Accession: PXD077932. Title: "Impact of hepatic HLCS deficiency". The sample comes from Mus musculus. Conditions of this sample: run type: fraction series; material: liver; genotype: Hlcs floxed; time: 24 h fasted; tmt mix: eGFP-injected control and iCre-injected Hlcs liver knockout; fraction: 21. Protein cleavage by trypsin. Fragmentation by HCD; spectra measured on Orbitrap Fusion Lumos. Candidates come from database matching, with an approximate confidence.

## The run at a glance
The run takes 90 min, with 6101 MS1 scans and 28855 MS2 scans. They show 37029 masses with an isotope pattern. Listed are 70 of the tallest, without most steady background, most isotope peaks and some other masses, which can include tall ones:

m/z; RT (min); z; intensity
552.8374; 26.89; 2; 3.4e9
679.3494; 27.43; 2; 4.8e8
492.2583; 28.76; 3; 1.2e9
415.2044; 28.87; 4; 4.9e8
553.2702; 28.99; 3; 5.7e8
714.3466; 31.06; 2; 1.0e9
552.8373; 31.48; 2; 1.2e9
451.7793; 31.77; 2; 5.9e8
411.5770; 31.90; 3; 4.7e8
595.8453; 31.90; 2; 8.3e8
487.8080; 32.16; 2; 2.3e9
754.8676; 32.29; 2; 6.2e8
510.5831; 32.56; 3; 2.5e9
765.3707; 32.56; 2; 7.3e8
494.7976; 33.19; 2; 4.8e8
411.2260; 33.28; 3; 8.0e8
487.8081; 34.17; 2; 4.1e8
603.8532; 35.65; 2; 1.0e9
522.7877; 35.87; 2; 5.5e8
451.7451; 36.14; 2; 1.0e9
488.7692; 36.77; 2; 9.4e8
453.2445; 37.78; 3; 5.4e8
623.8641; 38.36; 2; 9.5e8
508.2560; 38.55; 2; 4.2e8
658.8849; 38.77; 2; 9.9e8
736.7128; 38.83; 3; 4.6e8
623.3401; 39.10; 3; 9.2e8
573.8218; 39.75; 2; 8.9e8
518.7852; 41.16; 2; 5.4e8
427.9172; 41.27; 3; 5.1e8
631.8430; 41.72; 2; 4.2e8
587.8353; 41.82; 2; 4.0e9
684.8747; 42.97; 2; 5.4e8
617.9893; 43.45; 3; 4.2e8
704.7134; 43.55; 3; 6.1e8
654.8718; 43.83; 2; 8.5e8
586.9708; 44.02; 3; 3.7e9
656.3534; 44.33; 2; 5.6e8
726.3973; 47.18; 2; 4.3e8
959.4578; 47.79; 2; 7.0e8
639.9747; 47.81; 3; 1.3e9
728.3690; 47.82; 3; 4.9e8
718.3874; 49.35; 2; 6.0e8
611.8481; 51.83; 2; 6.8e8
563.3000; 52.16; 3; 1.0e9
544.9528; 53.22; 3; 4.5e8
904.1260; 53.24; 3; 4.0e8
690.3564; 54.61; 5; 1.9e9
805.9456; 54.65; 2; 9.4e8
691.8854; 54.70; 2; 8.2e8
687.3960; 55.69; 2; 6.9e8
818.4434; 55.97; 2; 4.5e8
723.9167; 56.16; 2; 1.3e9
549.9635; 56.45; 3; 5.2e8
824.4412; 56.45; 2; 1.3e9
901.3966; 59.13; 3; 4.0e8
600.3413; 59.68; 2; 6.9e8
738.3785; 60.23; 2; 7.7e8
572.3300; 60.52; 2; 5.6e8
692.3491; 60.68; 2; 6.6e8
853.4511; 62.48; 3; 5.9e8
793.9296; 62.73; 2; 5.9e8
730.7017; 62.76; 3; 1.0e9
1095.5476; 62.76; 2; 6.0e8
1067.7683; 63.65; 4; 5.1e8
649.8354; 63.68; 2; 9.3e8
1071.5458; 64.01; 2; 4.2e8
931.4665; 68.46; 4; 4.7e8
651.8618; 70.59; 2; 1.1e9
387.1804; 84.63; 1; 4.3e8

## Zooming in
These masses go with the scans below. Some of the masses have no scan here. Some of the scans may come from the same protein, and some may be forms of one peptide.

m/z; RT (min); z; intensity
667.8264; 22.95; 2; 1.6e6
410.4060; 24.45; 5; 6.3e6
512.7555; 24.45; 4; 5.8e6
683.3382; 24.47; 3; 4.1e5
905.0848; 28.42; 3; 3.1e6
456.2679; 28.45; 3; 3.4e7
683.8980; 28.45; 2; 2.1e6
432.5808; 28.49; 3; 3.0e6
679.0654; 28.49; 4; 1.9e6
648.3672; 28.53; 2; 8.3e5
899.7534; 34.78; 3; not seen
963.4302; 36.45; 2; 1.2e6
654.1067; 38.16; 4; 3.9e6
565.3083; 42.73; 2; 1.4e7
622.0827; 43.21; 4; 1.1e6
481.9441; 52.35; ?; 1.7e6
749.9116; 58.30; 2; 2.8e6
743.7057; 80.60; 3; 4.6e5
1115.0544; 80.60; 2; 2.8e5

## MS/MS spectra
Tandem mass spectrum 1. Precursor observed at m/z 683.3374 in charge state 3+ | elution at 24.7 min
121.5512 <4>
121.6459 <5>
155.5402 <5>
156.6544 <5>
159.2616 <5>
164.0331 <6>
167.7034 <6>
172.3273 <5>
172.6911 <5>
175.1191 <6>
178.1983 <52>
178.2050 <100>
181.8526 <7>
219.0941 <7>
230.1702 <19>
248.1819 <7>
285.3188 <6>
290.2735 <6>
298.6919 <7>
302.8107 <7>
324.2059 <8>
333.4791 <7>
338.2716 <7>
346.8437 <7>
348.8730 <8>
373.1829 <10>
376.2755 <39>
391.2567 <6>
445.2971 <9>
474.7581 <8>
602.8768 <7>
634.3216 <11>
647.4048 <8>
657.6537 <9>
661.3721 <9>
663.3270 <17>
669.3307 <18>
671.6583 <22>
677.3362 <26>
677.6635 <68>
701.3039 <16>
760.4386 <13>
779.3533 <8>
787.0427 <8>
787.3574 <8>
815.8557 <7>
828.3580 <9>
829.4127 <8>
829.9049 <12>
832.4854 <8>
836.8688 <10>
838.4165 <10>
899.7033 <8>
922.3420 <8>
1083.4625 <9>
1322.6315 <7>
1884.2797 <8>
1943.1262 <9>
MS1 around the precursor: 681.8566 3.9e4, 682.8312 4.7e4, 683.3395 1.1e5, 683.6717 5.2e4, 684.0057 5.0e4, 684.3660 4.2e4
Leading candidate: ESRPSEEREWDRDK[TMT6plex]
Probability correct: 0.55
Next best: none of these [0.45]
Assignments:
677.6635 prec-NH3^3
376.2755 y1
677.3362 prec-H2O^3
230.1702 cleaved tag
701.3039 b11^2
829.9049 y11-NH3^2
838.4165 y11^2
836.8688 b13^2
373.1829 b3
828.3580 b13-NH3^2
1083.4625 b9-NH3
829.4127 y11-H2O^2
474.7581 y5^2
647.4048 y3
779.3533 b12^2
324.2059 y3^2

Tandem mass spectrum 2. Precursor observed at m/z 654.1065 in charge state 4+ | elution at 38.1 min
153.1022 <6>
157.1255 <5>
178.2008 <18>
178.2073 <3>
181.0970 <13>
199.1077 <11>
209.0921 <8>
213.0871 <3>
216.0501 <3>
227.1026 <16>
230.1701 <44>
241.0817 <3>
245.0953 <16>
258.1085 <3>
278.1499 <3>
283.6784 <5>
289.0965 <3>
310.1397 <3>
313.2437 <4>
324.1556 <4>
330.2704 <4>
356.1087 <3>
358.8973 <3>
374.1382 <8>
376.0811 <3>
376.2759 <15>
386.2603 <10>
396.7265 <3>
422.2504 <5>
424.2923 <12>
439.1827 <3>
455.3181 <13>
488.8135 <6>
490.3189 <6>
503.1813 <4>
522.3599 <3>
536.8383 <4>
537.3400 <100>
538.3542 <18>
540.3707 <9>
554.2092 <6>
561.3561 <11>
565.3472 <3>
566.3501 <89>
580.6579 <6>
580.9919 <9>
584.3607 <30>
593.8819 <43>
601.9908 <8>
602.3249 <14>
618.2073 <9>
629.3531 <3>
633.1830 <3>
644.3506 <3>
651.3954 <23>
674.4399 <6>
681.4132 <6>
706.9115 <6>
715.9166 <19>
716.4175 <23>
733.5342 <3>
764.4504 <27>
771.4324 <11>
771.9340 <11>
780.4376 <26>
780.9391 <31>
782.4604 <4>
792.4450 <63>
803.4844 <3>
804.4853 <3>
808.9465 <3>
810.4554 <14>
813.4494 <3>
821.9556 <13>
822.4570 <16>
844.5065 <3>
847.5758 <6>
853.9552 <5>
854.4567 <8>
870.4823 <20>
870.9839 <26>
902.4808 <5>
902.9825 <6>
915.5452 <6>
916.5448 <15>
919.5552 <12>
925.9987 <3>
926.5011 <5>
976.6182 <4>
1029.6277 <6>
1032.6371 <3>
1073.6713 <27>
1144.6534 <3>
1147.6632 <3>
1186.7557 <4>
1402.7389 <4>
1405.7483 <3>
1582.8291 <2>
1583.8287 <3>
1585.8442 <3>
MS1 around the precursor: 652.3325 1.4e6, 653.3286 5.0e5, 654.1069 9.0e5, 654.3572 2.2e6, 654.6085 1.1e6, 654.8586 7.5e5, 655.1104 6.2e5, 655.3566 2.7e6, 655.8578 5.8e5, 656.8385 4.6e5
Leading candidate: EPK[TMT6plex]PEPM[Oxidation]EEDLPENK[TMT6plex]K[TMT6plex]
Probability correct: 0.99
Assignments:
537.3400 y5^2
566.3501 b3-H2O
792.4450 b5-H2O
230.1701 cleaved tag
593.8819 y6^2
780.9391 y9^2 M+1
584.3607 b3
1073.6713 y5
780.4376 y9^2
870.9839 y11-CH4SO^2 M+1
716.4175 y8^2 M+1
651.3954 y7^2
870.4823 y11-CH4SO^2
715.9166 y8^2
822.4570 y10-CH4SO^2 M+1
245.0953 internal-PM[Oxidation]
227.1026 b2
376.2759 y1
602.3249 y11^3 M+1
810.4554 b5
455.3181 internal-PK[TMT6plex]
821.9556 y10-CH4SO^2
424.2923 y3^2
771.9340 y9-H2O^2 M+1
199.1077 a2
771.4324 y9-H2O^2
618.2073 internal-PM[Oxidation]EED
209.0921 b2-H2O
854.4567 y10^2 M+1
601.9908 y11^3
374.1382 internal-EPM[Oxidation]
681.4132 b4
902.9825 y11^2 M+1
488.8135 y4^2
847.5758 y3
706.9115 y8-H2O^2
283.6784 b3-H2O^2
902.4808 y11^2
853.9552 y10^2
503.1813 internal-EPM[Oxidation]E
782.4604 a5
324.1556 internal-PEP
976.6182 y4
1186.7557 y6
396.7265 b5-H2O^2
733.5342 y2

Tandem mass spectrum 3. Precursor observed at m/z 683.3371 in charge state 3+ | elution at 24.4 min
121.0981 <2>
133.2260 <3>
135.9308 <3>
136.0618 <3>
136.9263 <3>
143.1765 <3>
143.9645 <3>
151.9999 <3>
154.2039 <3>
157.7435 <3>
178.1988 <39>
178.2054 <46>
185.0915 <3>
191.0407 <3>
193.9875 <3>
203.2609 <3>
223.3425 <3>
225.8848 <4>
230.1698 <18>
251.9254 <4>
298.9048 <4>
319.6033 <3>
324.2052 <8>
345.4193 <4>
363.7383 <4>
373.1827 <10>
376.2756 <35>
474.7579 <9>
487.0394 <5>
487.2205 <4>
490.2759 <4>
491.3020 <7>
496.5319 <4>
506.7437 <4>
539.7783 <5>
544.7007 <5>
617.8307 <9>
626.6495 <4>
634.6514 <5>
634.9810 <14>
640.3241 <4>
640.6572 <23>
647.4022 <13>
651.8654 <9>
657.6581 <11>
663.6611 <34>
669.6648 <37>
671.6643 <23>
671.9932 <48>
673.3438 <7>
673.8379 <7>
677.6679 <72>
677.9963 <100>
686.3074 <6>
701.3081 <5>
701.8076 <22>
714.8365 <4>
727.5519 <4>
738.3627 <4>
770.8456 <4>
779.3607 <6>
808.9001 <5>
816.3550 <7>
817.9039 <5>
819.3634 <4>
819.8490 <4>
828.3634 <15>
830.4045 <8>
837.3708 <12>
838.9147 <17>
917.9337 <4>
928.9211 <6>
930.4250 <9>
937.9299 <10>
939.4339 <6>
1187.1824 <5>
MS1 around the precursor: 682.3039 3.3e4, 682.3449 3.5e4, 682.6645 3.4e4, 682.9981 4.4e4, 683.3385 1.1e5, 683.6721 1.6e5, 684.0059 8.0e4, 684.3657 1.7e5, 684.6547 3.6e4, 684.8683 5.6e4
Leading candidate: ESRPSEEREWDRDK[TMT6plex]
Probability correct: 0.60
Next best: none of these [0.40]
Assignments:
677.9963 prec-NH3^3 M+1
677.6679 prec-NH3^3
376.2756 y1
230.1698 cleaved tag
647.4022 y3
373.1827 b3
474.7579 y5^2
324.2052 y3^2
673.3438 y8-NH3^2
491.3020 y2
686.3074 b6
779.3607 b12^2
701.3081 b11^2
770.8456 b12-NH3^2
640.3241 y13^3

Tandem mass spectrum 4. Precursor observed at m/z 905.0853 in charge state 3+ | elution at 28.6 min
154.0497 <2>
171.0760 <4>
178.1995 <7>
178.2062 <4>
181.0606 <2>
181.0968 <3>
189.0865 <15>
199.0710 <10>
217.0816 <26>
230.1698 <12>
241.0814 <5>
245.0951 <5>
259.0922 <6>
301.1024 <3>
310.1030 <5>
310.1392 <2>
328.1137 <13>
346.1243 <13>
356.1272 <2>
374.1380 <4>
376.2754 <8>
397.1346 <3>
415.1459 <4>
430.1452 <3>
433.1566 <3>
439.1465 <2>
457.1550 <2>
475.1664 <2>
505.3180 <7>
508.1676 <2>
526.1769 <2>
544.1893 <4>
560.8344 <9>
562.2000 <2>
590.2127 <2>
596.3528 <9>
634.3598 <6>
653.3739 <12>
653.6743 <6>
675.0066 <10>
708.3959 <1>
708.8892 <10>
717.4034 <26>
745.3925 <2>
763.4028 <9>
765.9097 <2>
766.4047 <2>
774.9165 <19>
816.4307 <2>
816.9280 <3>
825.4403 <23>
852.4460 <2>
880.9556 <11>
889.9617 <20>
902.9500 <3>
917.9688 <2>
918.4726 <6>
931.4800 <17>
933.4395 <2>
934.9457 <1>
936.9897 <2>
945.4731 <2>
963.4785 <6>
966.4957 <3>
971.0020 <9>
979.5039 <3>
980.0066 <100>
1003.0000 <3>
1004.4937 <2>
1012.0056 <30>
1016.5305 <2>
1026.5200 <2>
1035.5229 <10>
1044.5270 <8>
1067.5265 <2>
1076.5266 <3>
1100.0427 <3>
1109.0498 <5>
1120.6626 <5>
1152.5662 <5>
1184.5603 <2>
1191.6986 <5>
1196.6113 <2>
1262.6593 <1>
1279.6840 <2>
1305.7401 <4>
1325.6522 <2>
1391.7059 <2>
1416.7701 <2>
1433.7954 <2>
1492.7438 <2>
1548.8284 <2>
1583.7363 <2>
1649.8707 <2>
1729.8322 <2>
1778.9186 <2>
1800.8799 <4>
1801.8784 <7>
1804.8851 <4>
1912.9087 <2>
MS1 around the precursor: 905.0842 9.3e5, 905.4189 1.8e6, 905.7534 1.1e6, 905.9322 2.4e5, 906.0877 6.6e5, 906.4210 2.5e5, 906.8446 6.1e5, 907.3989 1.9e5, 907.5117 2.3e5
Leading candidate: SEESEEPM[Oxidation]ETDQNAK[TMT6plex]EEEK[TMT6plex]
Probability correct: 0.98
Assignments:
980.0066 y13-CH4SO^2
1012.0056 y13^2
217.0816 b2
717.4034 y8^2
825.4403 y10^2
889.9617 y11^2
774.9165 y9^2
931.4800 y12-CH4SO^2
189.0865 a2
328.1137 b3-H2O
346.1243 b3
230.1698 cleaved tag
653.3739 y7^2
880.9556 y11-H2O^2
199.0710 b2-H2O
708.8892 y8-NH3^2
560.8344 y5^2
596.3528 y6^2
763.4028 y4
1044.5270 y14-CH4SO^2
376.2754 y1
505.3180 y2
963.4785 y12^2
259.0922 internal-EE
634.3598 y3
1191.6986 y6
245.0951 internal-PM[Oxidation]
1120.6626 y5
1152.5662 y16-CH4SO^2
241.0814 internal-EE-H2O
544.1893 b5-H2O
374.1380 internal-EPM[Oxidation]
415.1459 b4-H2O
1305.7401 y7
1076.5266 y14^2
816.9280 y10-NH3^2
433.1566 b4
1003.0000 y13-H2O^2
1433.7954 y8
590.2127 internal-PM[Oxidation]ETD
766.4047 y9-NH3^2
562.2000 b5
816.4307 y10-H2O^2
356.1272 internal-EPM[Oxidation]-H2O
1067.5265 y14-H2O^2
1184.5603 y16^2
745.3925 y4-H2O
475.1664 internal-EESE
1649.8707 y10
1778.9186 y11
1548.8284 y9
765.9097 y9-H2O^2
1416.7701 y8-NH3
708.3959 y8-H2O^2

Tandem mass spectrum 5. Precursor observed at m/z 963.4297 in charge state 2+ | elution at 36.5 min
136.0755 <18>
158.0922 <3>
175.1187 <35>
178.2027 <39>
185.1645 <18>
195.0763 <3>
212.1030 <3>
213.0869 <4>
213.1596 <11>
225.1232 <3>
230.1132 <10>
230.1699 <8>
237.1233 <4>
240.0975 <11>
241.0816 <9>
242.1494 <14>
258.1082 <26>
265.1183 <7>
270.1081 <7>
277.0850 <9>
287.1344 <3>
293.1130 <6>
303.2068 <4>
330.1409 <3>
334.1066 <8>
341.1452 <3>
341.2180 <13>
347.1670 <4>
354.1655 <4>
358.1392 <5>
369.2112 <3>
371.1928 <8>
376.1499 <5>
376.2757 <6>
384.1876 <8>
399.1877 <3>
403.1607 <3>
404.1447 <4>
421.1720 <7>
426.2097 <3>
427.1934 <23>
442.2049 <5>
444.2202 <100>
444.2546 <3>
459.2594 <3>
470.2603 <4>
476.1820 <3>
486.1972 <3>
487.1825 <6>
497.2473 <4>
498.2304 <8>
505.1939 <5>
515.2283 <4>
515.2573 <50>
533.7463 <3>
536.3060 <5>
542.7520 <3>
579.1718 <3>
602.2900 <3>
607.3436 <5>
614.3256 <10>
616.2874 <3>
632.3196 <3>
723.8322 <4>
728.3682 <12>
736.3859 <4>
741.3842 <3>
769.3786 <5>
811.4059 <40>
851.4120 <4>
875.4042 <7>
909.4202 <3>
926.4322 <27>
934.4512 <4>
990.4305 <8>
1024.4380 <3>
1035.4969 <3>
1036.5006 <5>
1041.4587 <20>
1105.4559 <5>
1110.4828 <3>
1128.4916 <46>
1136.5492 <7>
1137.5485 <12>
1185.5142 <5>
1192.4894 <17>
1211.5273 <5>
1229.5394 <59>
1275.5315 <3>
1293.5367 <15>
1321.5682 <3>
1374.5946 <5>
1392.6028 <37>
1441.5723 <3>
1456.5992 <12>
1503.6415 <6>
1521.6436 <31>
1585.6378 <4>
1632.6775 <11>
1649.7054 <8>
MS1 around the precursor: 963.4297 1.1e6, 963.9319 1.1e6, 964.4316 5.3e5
Leading candidate: VLQEYTSDDM[Oxidation]NVAPGDR
Probability correct: 0.99
Assignments:
444.2202 y4
1229.5394 y12-CH4SO
515.2573 y5
1128.4916 y11-CH4SO
811.4059 y8-CH4SO
1392.6028 y13-CH4SO
175.1187 y1
1521.6436 y14-CH4SO
926.4322 y9-CH4SO
427.1934 y4-NH3
1041.4587 y10-CH4SO
185.1645 a2
136.0755 imm Y
1192.4894 y11
1293.5367 y12
341.2180 b3
1456.5992 y13
728.3682 y7
213.1596 b2
614.3256 y6
990.4305 y9
1649.7054 y15-CH4SO
371.1928 internal-LQE
498.2304 y5-NH3
421.1720 internal-QEY
875.4042 y8
270.1081 internal-PGD
1105.4559 y10
347.1670 y3
1585.6378 y14
497.2473 y5-H2O
470.2603 b4
1275.5315 y12-H2O
476.1820 internal-DM[Oxidation]NV
403.1607 internal-QEY-H2O
158.0922 y1-NH3
341.1452 internal-APGD
426.2097 y4-H2O
330.1409 y3-NH3

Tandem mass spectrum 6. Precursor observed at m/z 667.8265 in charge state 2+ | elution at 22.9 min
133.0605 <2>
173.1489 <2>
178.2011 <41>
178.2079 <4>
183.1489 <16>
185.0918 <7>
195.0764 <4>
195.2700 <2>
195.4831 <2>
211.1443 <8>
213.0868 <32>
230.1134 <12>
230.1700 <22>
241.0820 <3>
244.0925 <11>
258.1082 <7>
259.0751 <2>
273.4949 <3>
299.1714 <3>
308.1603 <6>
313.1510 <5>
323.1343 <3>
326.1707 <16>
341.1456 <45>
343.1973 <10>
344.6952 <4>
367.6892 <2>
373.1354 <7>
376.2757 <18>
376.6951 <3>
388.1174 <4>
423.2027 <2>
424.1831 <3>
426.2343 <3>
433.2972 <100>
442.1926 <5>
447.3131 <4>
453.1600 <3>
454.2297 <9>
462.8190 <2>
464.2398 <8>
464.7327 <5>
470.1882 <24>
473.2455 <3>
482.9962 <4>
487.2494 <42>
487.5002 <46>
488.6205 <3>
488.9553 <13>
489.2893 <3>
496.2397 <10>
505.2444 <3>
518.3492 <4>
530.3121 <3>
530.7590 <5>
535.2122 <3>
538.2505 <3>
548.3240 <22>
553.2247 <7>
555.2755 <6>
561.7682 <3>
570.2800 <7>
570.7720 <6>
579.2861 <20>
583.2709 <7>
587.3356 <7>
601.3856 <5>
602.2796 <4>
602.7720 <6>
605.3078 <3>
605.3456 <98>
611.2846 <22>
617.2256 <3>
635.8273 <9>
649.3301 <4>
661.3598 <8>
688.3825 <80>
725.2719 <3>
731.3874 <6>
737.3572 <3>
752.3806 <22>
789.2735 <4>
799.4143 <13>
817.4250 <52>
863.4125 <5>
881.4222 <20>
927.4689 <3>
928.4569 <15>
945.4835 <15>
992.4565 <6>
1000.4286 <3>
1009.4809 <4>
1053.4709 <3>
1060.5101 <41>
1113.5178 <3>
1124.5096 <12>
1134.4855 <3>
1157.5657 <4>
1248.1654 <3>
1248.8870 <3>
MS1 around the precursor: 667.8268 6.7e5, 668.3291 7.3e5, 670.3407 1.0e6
Leading candidate: LPDQEM[Oxidation]GDGK[TMT6plex]
Probability correct: 0.99
Assignments:
433.2972 y2
605.3456 y4
688.3825 y5-CH4SO
817.4250 y6-CH4SO
341.1456 internal-PDQ
1060.5101 y8-CH4SO
470.1882 internal-PDQE
752.3806 y5
548.3240 y3
230.1700 cleaved tag
611.2846 y9^2
579.2861 y9-CH4SO^2
881.4222 y6
376.2757 y1
183.1489 a2
326.1707 b3
945.4835 y7-CH4SO
1124.5096 y8
496.2397 y7-H2O^2
454.2297 b4
635.8273 prec-CH4SO^2
211.1443 b2
583.2709 b5
587.3356 y4-H2O
373.1354 internal-DQE
308.1603 b3-H2O
555.2755 a5
992.4565 y7-NH3
602.7720 y9-NH3^2
863.4125 y6-H2O
1157.5657 y9-CH4SO
344.6952 y5-CH4SO^2
1009.4809 y7
602.2796 y9-H2O^2
617.2256 internal-PDQEM[Oxidation]
473.2455 y7-CH4SO^2
426.2343 a4
530.3121 y3-H2O
505.2444 y7^2
376.6951 y5^2
367.6892 y5-H2O^2

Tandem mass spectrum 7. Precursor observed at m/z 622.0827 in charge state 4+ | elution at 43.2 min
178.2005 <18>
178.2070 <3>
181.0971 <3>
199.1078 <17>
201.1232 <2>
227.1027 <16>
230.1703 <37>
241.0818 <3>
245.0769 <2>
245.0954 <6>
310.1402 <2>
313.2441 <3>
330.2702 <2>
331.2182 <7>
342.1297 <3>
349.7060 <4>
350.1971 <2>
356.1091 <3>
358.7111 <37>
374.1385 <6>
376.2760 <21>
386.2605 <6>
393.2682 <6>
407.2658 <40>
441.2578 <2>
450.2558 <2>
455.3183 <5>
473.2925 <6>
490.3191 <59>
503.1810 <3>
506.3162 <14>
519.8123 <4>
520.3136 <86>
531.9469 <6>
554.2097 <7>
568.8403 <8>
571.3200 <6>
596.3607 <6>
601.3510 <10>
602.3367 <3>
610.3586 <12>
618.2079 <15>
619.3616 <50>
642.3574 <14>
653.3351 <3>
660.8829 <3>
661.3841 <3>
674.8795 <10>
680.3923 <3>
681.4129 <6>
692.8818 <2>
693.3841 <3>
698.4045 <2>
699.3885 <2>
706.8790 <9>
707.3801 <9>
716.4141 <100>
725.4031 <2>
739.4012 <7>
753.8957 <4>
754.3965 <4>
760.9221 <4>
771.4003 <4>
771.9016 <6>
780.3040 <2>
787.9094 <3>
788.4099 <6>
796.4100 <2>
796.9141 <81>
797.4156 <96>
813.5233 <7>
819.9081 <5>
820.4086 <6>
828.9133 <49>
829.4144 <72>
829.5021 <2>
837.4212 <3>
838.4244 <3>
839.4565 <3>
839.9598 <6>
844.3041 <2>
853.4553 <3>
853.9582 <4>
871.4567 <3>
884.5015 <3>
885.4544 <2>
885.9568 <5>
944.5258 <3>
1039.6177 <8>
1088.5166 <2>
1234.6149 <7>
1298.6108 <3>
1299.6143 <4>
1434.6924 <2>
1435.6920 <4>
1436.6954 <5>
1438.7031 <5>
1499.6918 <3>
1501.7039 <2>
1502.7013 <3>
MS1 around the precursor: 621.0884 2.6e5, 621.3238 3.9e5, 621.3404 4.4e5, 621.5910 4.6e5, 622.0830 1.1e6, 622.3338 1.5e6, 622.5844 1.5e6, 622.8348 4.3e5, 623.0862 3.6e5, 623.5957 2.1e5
Leading candidate: [TMT6plex]-EPK[TMT6plex]PEPM[Oxidation]EEDLPENK[TMT6plex]
Probability correct: 0.99
Assignments:
716.4141 y4
520.3136 b5^2
829.4144 b10^2 M+1
490.3191 y2
619.3616 y3
828.9133 b10^2
407.2658 b3^2
230.1703 cleaved tag
358.7111 y4^2
376.2760 y1
199.1078 internal-PE-CO
227.1027 internal-PE
618.2079 internal-PM[Oxidation]EED
642.3574 b7^2
601.3510 y3-H2O
707.3801 b8^2 M+1
706.8790 b8^2
1039.6177 b5
568.8403 b6^2
813.5233 b3
331.2182 a1
473.2925 y2-NH3
820.4086 b10-H2O^2 M+1
245.0954 internal-PM[Oxidation]
681.4129 internal-PK[TMT6plex]PE
374.1385 internal-EPM[Oxidation]
771.9016 b9^2 M+1
455.3183 internal-PK[TMT6plex]
819.9081 b10-H2O^2
771.4003 b9^2
349.7060 y4-H2O^2
944.5258 y6
602.3367 y3-NH3
503.1810 internal-EPM[Oxidation]E
829.5021 y5
698.4045 y4-H2O
699.3885 y4-NH3
350.1971 y4-NH3^2
245.0769 internal-ED
885.4544 b11^2

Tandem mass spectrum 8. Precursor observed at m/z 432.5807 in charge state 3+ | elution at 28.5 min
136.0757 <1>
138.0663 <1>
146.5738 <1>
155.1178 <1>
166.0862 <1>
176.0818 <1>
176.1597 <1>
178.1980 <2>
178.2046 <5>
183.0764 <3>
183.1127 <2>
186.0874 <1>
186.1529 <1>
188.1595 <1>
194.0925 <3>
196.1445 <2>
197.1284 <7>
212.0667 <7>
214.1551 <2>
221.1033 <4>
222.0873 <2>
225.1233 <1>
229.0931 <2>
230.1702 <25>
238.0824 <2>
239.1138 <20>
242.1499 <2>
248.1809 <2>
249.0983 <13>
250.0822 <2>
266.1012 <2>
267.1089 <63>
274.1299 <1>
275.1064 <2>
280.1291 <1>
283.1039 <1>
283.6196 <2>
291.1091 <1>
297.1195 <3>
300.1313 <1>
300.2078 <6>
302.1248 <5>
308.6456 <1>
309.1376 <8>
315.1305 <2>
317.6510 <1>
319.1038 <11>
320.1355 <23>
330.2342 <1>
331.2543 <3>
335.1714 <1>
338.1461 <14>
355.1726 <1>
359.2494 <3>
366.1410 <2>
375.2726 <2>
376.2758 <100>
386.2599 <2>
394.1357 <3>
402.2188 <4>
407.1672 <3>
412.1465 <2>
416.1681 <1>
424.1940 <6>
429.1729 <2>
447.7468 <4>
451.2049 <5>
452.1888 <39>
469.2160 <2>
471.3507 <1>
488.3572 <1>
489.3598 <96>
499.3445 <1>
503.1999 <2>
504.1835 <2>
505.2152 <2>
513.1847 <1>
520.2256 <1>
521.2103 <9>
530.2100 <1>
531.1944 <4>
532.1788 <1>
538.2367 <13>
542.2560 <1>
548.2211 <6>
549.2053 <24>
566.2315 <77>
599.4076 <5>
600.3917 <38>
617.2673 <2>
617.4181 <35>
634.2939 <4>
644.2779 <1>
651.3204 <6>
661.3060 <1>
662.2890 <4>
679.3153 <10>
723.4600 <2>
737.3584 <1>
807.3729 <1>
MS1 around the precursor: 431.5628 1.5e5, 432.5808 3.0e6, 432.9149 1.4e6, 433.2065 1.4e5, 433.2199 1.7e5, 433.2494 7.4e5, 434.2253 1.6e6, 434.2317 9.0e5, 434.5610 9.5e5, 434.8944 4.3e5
Leading candidate: HEANNLQLK[TMT6plex]
Probability correct: 0.99
Assignments:
376.2758 y1
489.3598 y2
566.2315 b5
267.1089 b2
452.1888 b4
600.3917 y3-NH3
617.4181 y3
230.1702 cleaved tag
549.2053 b5-NH3
320.1355 b3-H2O
239.1138 a2
338.1461 b3
538.2367 a5
249.0983 b2-H2O
679.3153 b6
548.2211 b5-H2O
424.1940 a4
651.3204 a6
599.4076 y3-H2O
662.2890 b6-NH3
359.2494 y1-NH3
297.1195 internal-EAN-H2O
242.1499 internal-LQ
275.1064 b5-NH3^2
429.1729 internal-EANN
214.1551 internal-LQ-CO
229.0931 internal-NN
283.6196 b5^2
315.1305 internal-EAN
661.3060 b6-H2O
807.3729 b7
300.1313 internal-ANN
471.3507 y2-H2O
186.0874 internal-AN

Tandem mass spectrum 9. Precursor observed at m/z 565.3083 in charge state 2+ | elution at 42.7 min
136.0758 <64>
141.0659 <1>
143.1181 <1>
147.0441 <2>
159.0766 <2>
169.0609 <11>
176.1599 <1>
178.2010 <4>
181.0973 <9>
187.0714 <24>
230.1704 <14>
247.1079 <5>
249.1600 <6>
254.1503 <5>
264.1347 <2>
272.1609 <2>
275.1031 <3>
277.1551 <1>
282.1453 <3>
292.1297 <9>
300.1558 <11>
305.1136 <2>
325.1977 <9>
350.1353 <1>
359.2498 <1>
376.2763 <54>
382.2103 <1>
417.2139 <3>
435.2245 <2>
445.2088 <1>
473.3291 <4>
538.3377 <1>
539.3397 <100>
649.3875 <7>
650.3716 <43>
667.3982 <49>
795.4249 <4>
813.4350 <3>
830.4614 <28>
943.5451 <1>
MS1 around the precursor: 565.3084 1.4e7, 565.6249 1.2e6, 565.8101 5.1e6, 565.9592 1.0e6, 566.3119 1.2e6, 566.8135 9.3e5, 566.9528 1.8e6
Leading candidate: EGLYQYK[TMT6plex]
Probability correct: 0.99
Assignments:
539.3397 y2
136.0758 imm Y
376.2763 y1
667.3982 y3
650.3716 y3-NH3
830.4614 y4
187.0714 b2
230.1704 cleaved tag
169.0609 b2-H2O
300.1558 b3
292.1297 internal-YQ
649.3875 y3-H2O
249.1600 internal-LY-CO
282.1453 b3-H2O
813.4350 y4-NH3
272.1609 a3
159.0766 a2
264.1347 internal-YQ-CO
445.2088 b4-H2O
277.1551 internal-LY
359.2498 y1-NH3
943.5451 y5

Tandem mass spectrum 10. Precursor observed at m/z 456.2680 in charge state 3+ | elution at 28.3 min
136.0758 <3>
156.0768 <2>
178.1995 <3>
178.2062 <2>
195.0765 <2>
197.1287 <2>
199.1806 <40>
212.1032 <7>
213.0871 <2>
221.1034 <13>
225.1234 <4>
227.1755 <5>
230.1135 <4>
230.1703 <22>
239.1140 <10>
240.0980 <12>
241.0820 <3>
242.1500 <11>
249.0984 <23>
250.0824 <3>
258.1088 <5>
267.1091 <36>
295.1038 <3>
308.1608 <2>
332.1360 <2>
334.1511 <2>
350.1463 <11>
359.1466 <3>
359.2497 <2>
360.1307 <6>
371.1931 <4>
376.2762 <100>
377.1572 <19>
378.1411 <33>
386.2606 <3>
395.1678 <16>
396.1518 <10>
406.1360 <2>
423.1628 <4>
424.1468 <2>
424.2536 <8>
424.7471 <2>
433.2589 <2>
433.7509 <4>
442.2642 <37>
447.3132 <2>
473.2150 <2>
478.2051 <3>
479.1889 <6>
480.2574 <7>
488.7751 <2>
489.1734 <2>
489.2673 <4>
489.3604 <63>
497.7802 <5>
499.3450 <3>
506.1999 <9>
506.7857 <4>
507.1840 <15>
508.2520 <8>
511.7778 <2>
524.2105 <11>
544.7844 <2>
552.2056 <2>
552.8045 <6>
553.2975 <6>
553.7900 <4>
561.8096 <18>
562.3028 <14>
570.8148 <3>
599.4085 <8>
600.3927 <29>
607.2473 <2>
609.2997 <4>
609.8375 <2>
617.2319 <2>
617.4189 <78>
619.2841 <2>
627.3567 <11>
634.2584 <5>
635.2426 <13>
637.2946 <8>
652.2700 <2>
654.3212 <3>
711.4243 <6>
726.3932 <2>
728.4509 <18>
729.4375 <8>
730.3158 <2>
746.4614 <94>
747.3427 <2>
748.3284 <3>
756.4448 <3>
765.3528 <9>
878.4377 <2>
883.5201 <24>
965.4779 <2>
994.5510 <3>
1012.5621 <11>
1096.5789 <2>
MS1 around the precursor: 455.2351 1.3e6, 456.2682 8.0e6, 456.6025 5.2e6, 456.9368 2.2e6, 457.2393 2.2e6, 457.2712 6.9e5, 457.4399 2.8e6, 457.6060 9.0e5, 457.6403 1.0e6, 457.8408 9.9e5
Leading candidate: ILQEHEQIK[TMT6plex]
Probability correct: 0.99
Assignments:
376.2762 y1
746.4614 y4
617.4189 y3
489.3604 y2
199.1806 a2
442.2642 y5^2
267.1091 internal-EH
378.1411 internal-EHE-H2O
600.3927 y3-NH3
883.5201 y5
249.0984 internal-EH-H2O
230.1703 cleaved tag
377.1572 internal-QEH-H2O
728.4509 y4-H2O
561.8096 y7-H2O^2
395.1678 internal-QEH
562.3028 y7-NH3^2
240.0980 internal-QE-H2O
524.2105 internal-QEHE
242.1500 internal-LQ
627.3567 y8^2
1012.5621 y6
239.1140 internal-EH-CO
396.1518 internal-EHE
508.2520 internal-LQEH
599.4085 y3-H2O
729.4375 y4-NH3
227.1755 b2
258.1088 internal-QE
497.7802 y6-H2O^2
371.1931 internal-LQE
506.7857 y6^2
433.7509 y5-NH3^2
230.1135 internal-QE-CO
994.5510 y6-H2O
570.8148 y7^2
433.2589 y5-H2O^2
878.4377 b7
359.2497 y1-NH3

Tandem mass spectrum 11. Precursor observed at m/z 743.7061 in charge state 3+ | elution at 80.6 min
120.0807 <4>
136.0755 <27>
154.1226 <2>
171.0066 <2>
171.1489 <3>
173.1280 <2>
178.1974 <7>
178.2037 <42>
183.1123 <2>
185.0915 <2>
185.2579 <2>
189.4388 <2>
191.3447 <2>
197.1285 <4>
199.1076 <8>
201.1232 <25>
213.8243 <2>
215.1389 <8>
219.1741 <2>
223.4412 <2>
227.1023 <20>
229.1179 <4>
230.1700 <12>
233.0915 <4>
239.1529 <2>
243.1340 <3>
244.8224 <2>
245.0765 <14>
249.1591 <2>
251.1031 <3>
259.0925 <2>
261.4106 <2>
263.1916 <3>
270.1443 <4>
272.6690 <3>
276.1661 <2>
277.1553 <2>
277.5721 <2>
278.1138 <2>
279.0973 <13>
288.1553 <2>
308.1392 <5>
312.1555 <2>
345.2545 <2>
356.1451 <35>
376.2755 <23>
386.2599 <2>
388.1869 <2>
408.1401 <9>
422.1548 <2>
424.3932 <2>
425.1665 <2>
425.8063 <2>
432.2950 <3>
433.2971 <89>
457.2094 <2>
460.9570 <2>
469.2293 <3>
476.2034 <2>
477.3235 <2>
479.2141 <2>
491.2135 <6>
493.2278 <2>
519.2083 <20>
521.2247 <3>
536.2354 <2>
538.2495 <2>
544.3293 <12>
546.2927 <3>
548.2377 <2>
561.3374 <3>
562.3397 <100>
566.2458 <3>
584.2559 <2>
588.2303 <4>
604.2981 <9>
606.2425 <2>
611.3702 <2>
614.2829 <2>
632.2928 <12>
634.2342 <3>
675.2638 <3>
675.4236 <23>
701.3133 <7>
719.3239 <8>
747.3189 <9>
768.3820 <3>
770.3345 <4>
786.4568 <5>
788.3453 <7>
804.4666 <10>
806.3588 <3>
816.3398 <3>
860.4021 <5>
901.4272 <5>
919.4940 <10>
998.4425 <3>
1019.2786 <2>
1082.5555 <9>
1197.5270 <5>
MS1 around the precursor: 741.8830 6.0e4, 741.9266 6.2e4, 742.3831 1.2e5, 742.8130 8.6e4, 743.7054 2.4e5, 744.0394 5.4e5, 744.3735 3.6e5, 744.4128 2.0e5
Leading candidate: DLPEEYLSSIYDEIEGK[TMT6plex]
Probability correct: 0.99
Assignments:
562.3397 y3
433.2971 y2
356.1451 internal-PEE
136.0755 imm Y
201.1232 a2
376.2755 y1
675.4236 y4
519.2083 internal-PEEY
227.1023 internal-PE
245.0765 internal-DE
279.0973 internal-YD
230.1700 cleaved tag
544.3293 y3-H2O
632.2928 internal-PEEYL
919.4940 y6
804.4666 y5
408.1401 internal-YDE
747.3189 b6
1082.5555 y7
215.1389 internal-EI-CO
199.1076 internal-PE-CO
719.3239 a6
860.4021 b7
786.4568 y5-H2O
270.1443 internal-LSS-H2O
229.1179 b2
251.1031 internal-YD-CO
469.2293 internal-LPEE
566.2458 b5-H2O
243.1340 internal-EI
272.6690 y3-H2O^2
521.2247 internal-IYDE
493.2278 internal-EYLS
422.1548 internal-EEY
479.2141 internal-SIYD
584.2559 b5
288.1553 internal-LSS
249.1591 internal-YL-CO
277.1553 internal-YL
259.0925 internal-EE

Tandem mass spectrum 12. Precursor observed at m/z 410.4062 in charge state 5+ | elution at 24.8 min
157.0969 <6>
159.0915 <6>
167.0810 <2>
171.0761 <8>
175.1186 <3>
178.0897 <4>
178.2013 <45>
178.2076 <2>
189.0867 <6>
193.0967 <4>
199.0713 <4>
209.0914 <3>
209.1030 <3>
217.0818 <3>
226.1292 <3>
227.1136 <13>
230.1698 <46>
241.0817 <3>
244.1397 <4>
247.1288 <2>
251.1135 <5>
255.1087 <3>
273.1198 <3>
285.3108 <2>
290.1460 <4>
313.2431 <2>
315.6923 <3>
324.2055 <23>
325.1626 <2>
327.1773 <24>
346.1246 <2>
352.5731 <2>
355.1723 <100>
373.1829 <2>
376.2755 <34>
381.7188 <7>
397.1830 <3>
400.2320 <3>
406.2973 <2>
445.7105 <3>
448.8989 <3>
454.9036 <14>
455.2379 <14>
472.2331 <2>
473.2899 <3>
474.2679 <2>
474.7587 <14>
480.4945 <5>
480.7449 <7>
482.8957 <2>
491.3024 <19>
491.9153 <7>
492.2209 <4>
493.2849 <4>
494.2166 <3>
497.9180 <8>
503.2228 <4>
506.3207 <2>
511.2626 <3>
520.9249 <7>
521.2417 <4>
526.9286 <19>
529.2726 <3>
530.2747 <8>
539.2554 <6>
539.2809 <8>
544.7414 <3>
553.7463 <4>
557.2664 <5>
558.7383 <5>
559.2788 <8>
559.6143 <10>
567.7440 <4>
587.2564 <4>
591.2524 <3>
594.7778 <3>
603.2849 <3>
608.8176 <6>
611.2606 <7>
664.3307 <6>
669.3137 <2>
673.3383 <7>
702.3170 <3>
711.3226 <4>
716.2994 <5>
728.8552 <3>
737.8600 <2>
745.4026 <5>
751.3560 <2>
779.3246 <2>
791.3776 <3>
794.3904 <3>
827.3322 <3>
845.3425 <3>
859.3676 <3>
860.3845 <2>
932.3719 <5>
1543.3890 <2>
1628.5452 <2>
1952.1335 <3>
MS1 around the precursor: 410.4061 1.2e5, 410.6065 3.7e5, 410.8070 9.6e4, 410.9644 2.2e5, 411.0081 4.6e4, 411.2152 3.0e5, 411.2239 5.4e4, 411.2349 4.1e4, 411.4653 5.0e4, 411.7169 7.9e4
Leading candidate: ESRPSEEREWDRDK[TMT6plex]
Probability correct: 0.99
Assignments:
355.1723 b3-H2O
230.1698 cleaved tag
376.2755 y1
324.2055 y3^2
491.3024 y2
526.9286 y10^3
455.2379 y8^3 M+1
454.9036 y8^3
474.7587 y5^2
559.6143 y11^3 M+1
539.2809 y6^2
497.9180 y9^3
559.2788 y11^3
530.2747 y6-H2O^2
381.7188 y4^2
673.3383 y8-NH3^2
539.2554 b5-H2O
189.0867 a2
159.0915 imm W
608.8176 y7-NH3^2
745.4026 y4-NH3
557.2664 b5
587.2564 internal-REWD
199.0713 b2-H2O
178.0897 b3-H2O^2
244.1397 internal-SR
217.0818 b2
315.6923 y3-NH3^2
529.2726 a5
226.1292 internal-SR-H2O
473.2899 y2-H2O
373.1829 b3
346.1246 internal-SEE
737.8600 y9-NH3^2
472.2331 internal-REW

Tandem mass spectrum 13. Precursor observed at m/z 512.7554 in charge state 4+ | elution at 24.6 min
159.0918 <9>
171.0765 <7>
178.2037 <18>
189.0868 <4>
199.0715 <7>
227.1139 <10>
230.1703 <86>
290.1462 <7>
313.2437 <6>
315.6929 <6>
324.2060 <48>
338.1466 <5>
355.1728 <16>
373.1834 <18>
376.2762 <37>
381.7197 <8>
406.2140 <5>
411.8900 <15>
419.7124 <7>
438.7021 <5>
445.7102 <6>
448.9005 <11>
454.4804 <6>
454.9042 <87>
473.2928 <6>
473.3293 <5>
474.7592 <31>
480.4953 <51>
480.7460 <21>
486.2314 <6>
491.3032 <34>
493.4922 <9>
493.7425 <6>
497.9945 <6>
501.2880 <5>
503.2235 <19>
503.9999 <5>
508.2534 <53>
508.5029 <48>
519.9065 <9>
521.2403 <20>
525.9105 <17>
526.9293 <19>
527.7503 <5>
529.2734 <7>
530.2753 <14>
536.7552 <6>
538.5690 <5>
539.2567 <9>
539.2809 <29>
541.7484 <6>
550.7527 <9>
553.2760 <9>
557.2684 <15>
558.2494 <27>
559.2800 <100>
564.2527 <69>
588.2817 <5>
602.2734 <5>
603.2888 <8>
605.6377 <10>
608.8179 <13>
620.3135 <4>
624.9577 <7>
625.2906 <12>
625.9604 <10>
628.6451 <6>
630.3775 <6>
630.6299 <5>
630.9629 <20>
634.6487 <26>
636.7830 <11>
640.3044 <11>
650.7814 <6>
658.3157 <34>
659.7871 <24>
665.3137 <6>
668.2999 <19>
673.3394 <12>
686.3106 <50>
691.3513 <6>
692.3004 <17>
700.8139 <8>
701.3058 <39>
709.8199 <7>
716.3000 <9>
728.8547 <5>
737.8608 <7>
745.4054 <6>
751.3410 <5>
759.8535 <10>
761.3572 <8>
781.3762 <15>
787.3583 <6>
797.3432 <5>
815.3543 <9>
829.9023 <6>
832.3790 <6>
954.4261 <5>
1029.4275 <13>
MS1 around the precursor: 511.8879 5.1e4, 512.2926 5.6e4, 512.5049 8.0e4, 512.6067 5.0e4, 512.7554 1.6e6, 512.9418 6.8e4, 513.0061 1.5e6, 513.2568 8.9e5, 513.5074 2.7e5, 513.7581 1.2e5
Same neutral mass as scan 12, in a different charge state and at about the same time. Shared peaks include scan 12's y2, y3^2, y4^2, y5^2, y6^2, y8^3, y10^3 and y11^3.
Leading candidate: ESRPSEEREWDRDK[TMT6plex]
Probability correct: 0.99
Assignments:
559.2800 y11^3
454.9042 y8^3
230.1703 cleaved tag
508.2534 prec-H2O^4
480.4953 y13^4
686.3106 b6
324.2060 y3^2
508.5029 prec-NH3^4
701.3058 b11^2
376.2762 y1
491.3032 y2
658.3157 a6
474.7592 y5^2
539.2809 y6^2
558.2494 b13^3
480.7460 y13^4 M+1
526.9293 y10^3
668.2999 b6-H2O
373.1834 b3
692.3004 b11-H2O^2
355.1728 b3-H2O
557.2684 b5
781.3762 y10-NH3^2
411.8900 y7^3
530.2753 y6-H2O^2
608.8179 y7-NH3^2
673.3394 y8-NH3^2
539.2567 b5-H2O
550.7527 b9^2
815.3543 b7
519.9065 b12^3
159.0918 imm W
381.7197 y4^2
199.0715 b2-H2O
529.2734 a5
419.7124 y11^4
737.8608 y9-NH3^2
829.9023 y11-NH3^2
745.4054 y4-NH3
630.3775 y3-NH3
473.2928 y2-H2O
315.6929 y3-NH3^2
787.3583 a7
541.7484 b9-H2O^2
486.2314 b8^2
954.4261 b8-NH3
797.3432 b7-H2O
189.0868 a2

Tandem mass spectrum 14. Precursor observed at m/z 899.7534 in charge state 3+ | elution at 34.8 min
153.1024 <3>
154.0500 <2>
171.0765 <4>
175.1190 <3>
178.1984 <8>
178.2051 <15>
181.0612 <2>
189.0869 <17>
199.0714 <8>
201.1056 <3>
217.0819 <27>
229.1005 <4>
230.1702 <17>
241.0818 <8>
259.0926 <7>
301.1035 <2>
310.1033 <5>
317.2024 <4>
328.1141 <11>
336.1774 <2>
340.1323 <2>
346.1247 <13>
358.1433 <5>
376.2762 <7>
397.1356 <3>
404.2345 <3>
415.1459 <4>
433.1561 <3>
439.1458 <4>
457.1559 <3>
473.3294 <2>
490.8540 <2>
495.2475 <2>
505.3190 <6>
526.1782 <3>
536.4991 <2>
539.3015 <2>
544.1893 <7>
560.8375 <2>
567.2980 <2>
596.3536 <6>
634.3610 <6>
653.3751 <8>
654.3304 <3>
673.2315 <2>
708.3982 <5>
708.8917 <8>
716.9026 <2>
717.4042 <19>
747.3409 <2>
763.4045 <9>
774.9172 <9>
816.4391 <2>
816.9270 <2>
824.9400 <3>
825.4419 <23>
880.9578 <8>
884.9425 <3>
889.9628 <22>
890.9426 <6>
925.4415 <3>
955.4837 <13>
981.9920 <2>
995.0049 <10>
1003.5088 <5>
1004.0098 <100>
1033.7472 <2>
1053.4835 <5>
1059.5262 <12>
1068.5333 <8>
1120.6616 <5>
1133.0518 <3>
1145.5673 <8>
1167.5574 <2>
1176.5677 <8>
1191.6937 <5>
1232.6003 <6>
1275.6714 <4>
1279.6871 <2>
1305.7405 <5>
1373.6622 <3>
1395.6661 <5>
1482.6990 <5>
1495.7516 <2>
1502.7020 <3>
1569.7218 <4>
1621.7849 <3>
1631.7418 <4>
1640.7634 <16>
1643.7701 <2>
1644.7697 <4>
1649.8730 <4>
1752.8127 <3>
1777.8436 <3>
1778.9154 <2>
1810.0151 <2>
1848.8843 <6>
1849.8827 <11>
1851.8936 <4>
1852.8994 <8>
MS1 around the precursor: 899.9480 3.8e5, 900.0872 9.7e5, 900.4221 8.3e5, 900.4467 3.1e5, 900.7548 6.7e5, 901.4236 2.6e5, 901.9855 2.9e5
Compared with scan 4, the neutral mass is about 16.00 Da lighter. The peaks in common include scan 4's y7, y7^2, y8^2, y9^2, y10, y10^2, y11 and y11^2. Moved by the same mass, divided by the ion's charge: scan 4's y12^2 to 955.4837, y13^2 to 1004.0098, y14^2 to 1068.5333, y16^2 to 1176.5677.
Leading candidate: SEESEEPMETDQNAK[TMT6plex]EEEK[TMT6plex]
Probability correct: 0.99
Assignments:
1004.0098 y13^2
217.0819 b2
825.4419 y10^2
889.9628 y11^2
717.4042 y8^2
230.1702 cleaved tag
189.0869 a2
346.1247 b3
955.4837 y12^2
1059.5262 y14-H2O^2
328.1141 b3-H2O
995.0049 y13-H2O^2
774.9172 y9^2
763.4045 y4
880.9578 y11-H2O^2
653.3751 y7^2
1176.5677 y16^2
241.0818 internal-EE-H2O
708.8917 y8-NH3^2
1068.5333 y14^2
199.0714 b2-H2O
259.0926 internal-EE
544.1893 b5-H2O
376.2762 y1
505.3190 y2
596.3536 y6^2
634.3610 y3
358.1433 internal-EPM
708.3982 y8-H2O^2
1120.6616 y5
1305.7405 y7
1191.6937 y6
229.1005 internal-PM
1649.8730 y10
415.1459 b4-H2O
201.1056 internal-PM-CO
1133.0518 y15^2
433.1561 b4
1167.5574 y16-H2O^2
340.1323 internal-EPM-H2O
816.9270 y10-NH3^2
816.4391 y10-H2O^2
673.2315 b6-H2O
560.8375 y5^2
1778.9154 y11

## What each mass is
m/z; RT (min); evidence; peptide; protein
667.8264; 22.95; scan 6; LPDQEM[Oxidation]GDGK[TMT6plex]; Arfgef2
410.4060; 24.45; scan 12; ESRPSEEREWDRDK[TMT6plex]; Eif3a
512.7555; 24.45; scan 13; ESRPSEEREWDRDK[TMT6plex]; Eif3a
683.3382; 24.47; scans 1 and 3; ESRPSEEREWDRDK[TMT6plex] (uncertain); Eif3a, if the peptide is right
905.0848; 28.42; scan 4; SEESEEPM[Oxidation]ETDQNAK[TMT6plex]EEEK[TMT6plex]; Hspa4
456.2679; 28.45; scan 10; ILQEHEQIK[TMT6plex]; Eif3a
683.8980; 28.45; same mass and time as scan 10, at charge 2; ILQEHEQIK[TMT6plex]; Eif3a
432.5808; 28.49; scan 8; HEANNLQLK[TMT6plex]; Stip1
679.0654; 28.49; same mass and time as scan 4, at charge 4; SEESEEPM[Oxidation]ETDQNAK[TMT6plex]EEEK[TMT6plex]; Hspa4
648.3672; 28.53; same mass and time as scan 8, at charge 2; HEANNLQLK[TMT6plex]; Stip1
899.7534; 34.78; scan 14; SEESEEPMETDQNAK[TMT6plex]EEEK[TMT6plex]; Hspa4
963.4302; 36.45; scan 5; VLQEYTSDDM[Oxidation]NVAPGDR; Arfgef2
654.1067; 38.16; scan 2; EPK[TMT6plex]PEPM[Oxidation]EEDLPENK[TMT6plex]K[TMT6plex]; Stip1
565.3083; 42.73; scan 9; EGLYQYK[TMT6plex]; Eif3a
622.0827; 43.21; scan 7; [TMT6plex]-EPK[TMT6plex]PEPM[Oxidation]EEDLPENK[TMT6plex]; Stip1
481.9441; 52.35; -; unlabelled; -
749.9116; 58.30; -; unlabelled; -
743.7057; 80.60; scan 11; DLPEEYLSSIYDEIEGK[TMT6plex]; Arfgef2
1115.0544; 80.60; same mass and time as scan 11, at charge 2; DLPEEYLSSIYDEIEGK[TMT6plex]; Arfgef2

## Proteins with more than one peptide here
- Scans 2, 7 and 8: 3 peptides of Stress-induced-phosphoprotein 1 (Stip1, Q60864). These scans cover residues 101-109 and 208-223 of its 543 residues.
- Scans 5, 6 and 11: 3 peptides of Brefeldin A-inhibited guanine nucleotide-exchange protein 2 (Arfgef2, A2A5R2). These scans cover residues 603-612, 816-832 and 1314-1330 of its 1792 residues.
- Scans 9, 10, 12 and 13: 3 peptides of Eukaryotic translation initiation factor 3 subunit A (Eif3a, P23116). These scans cover residues 69-75, 624-632 and 1155-1168 of its 1344 residues. Scans 1 and 3 may belong here too.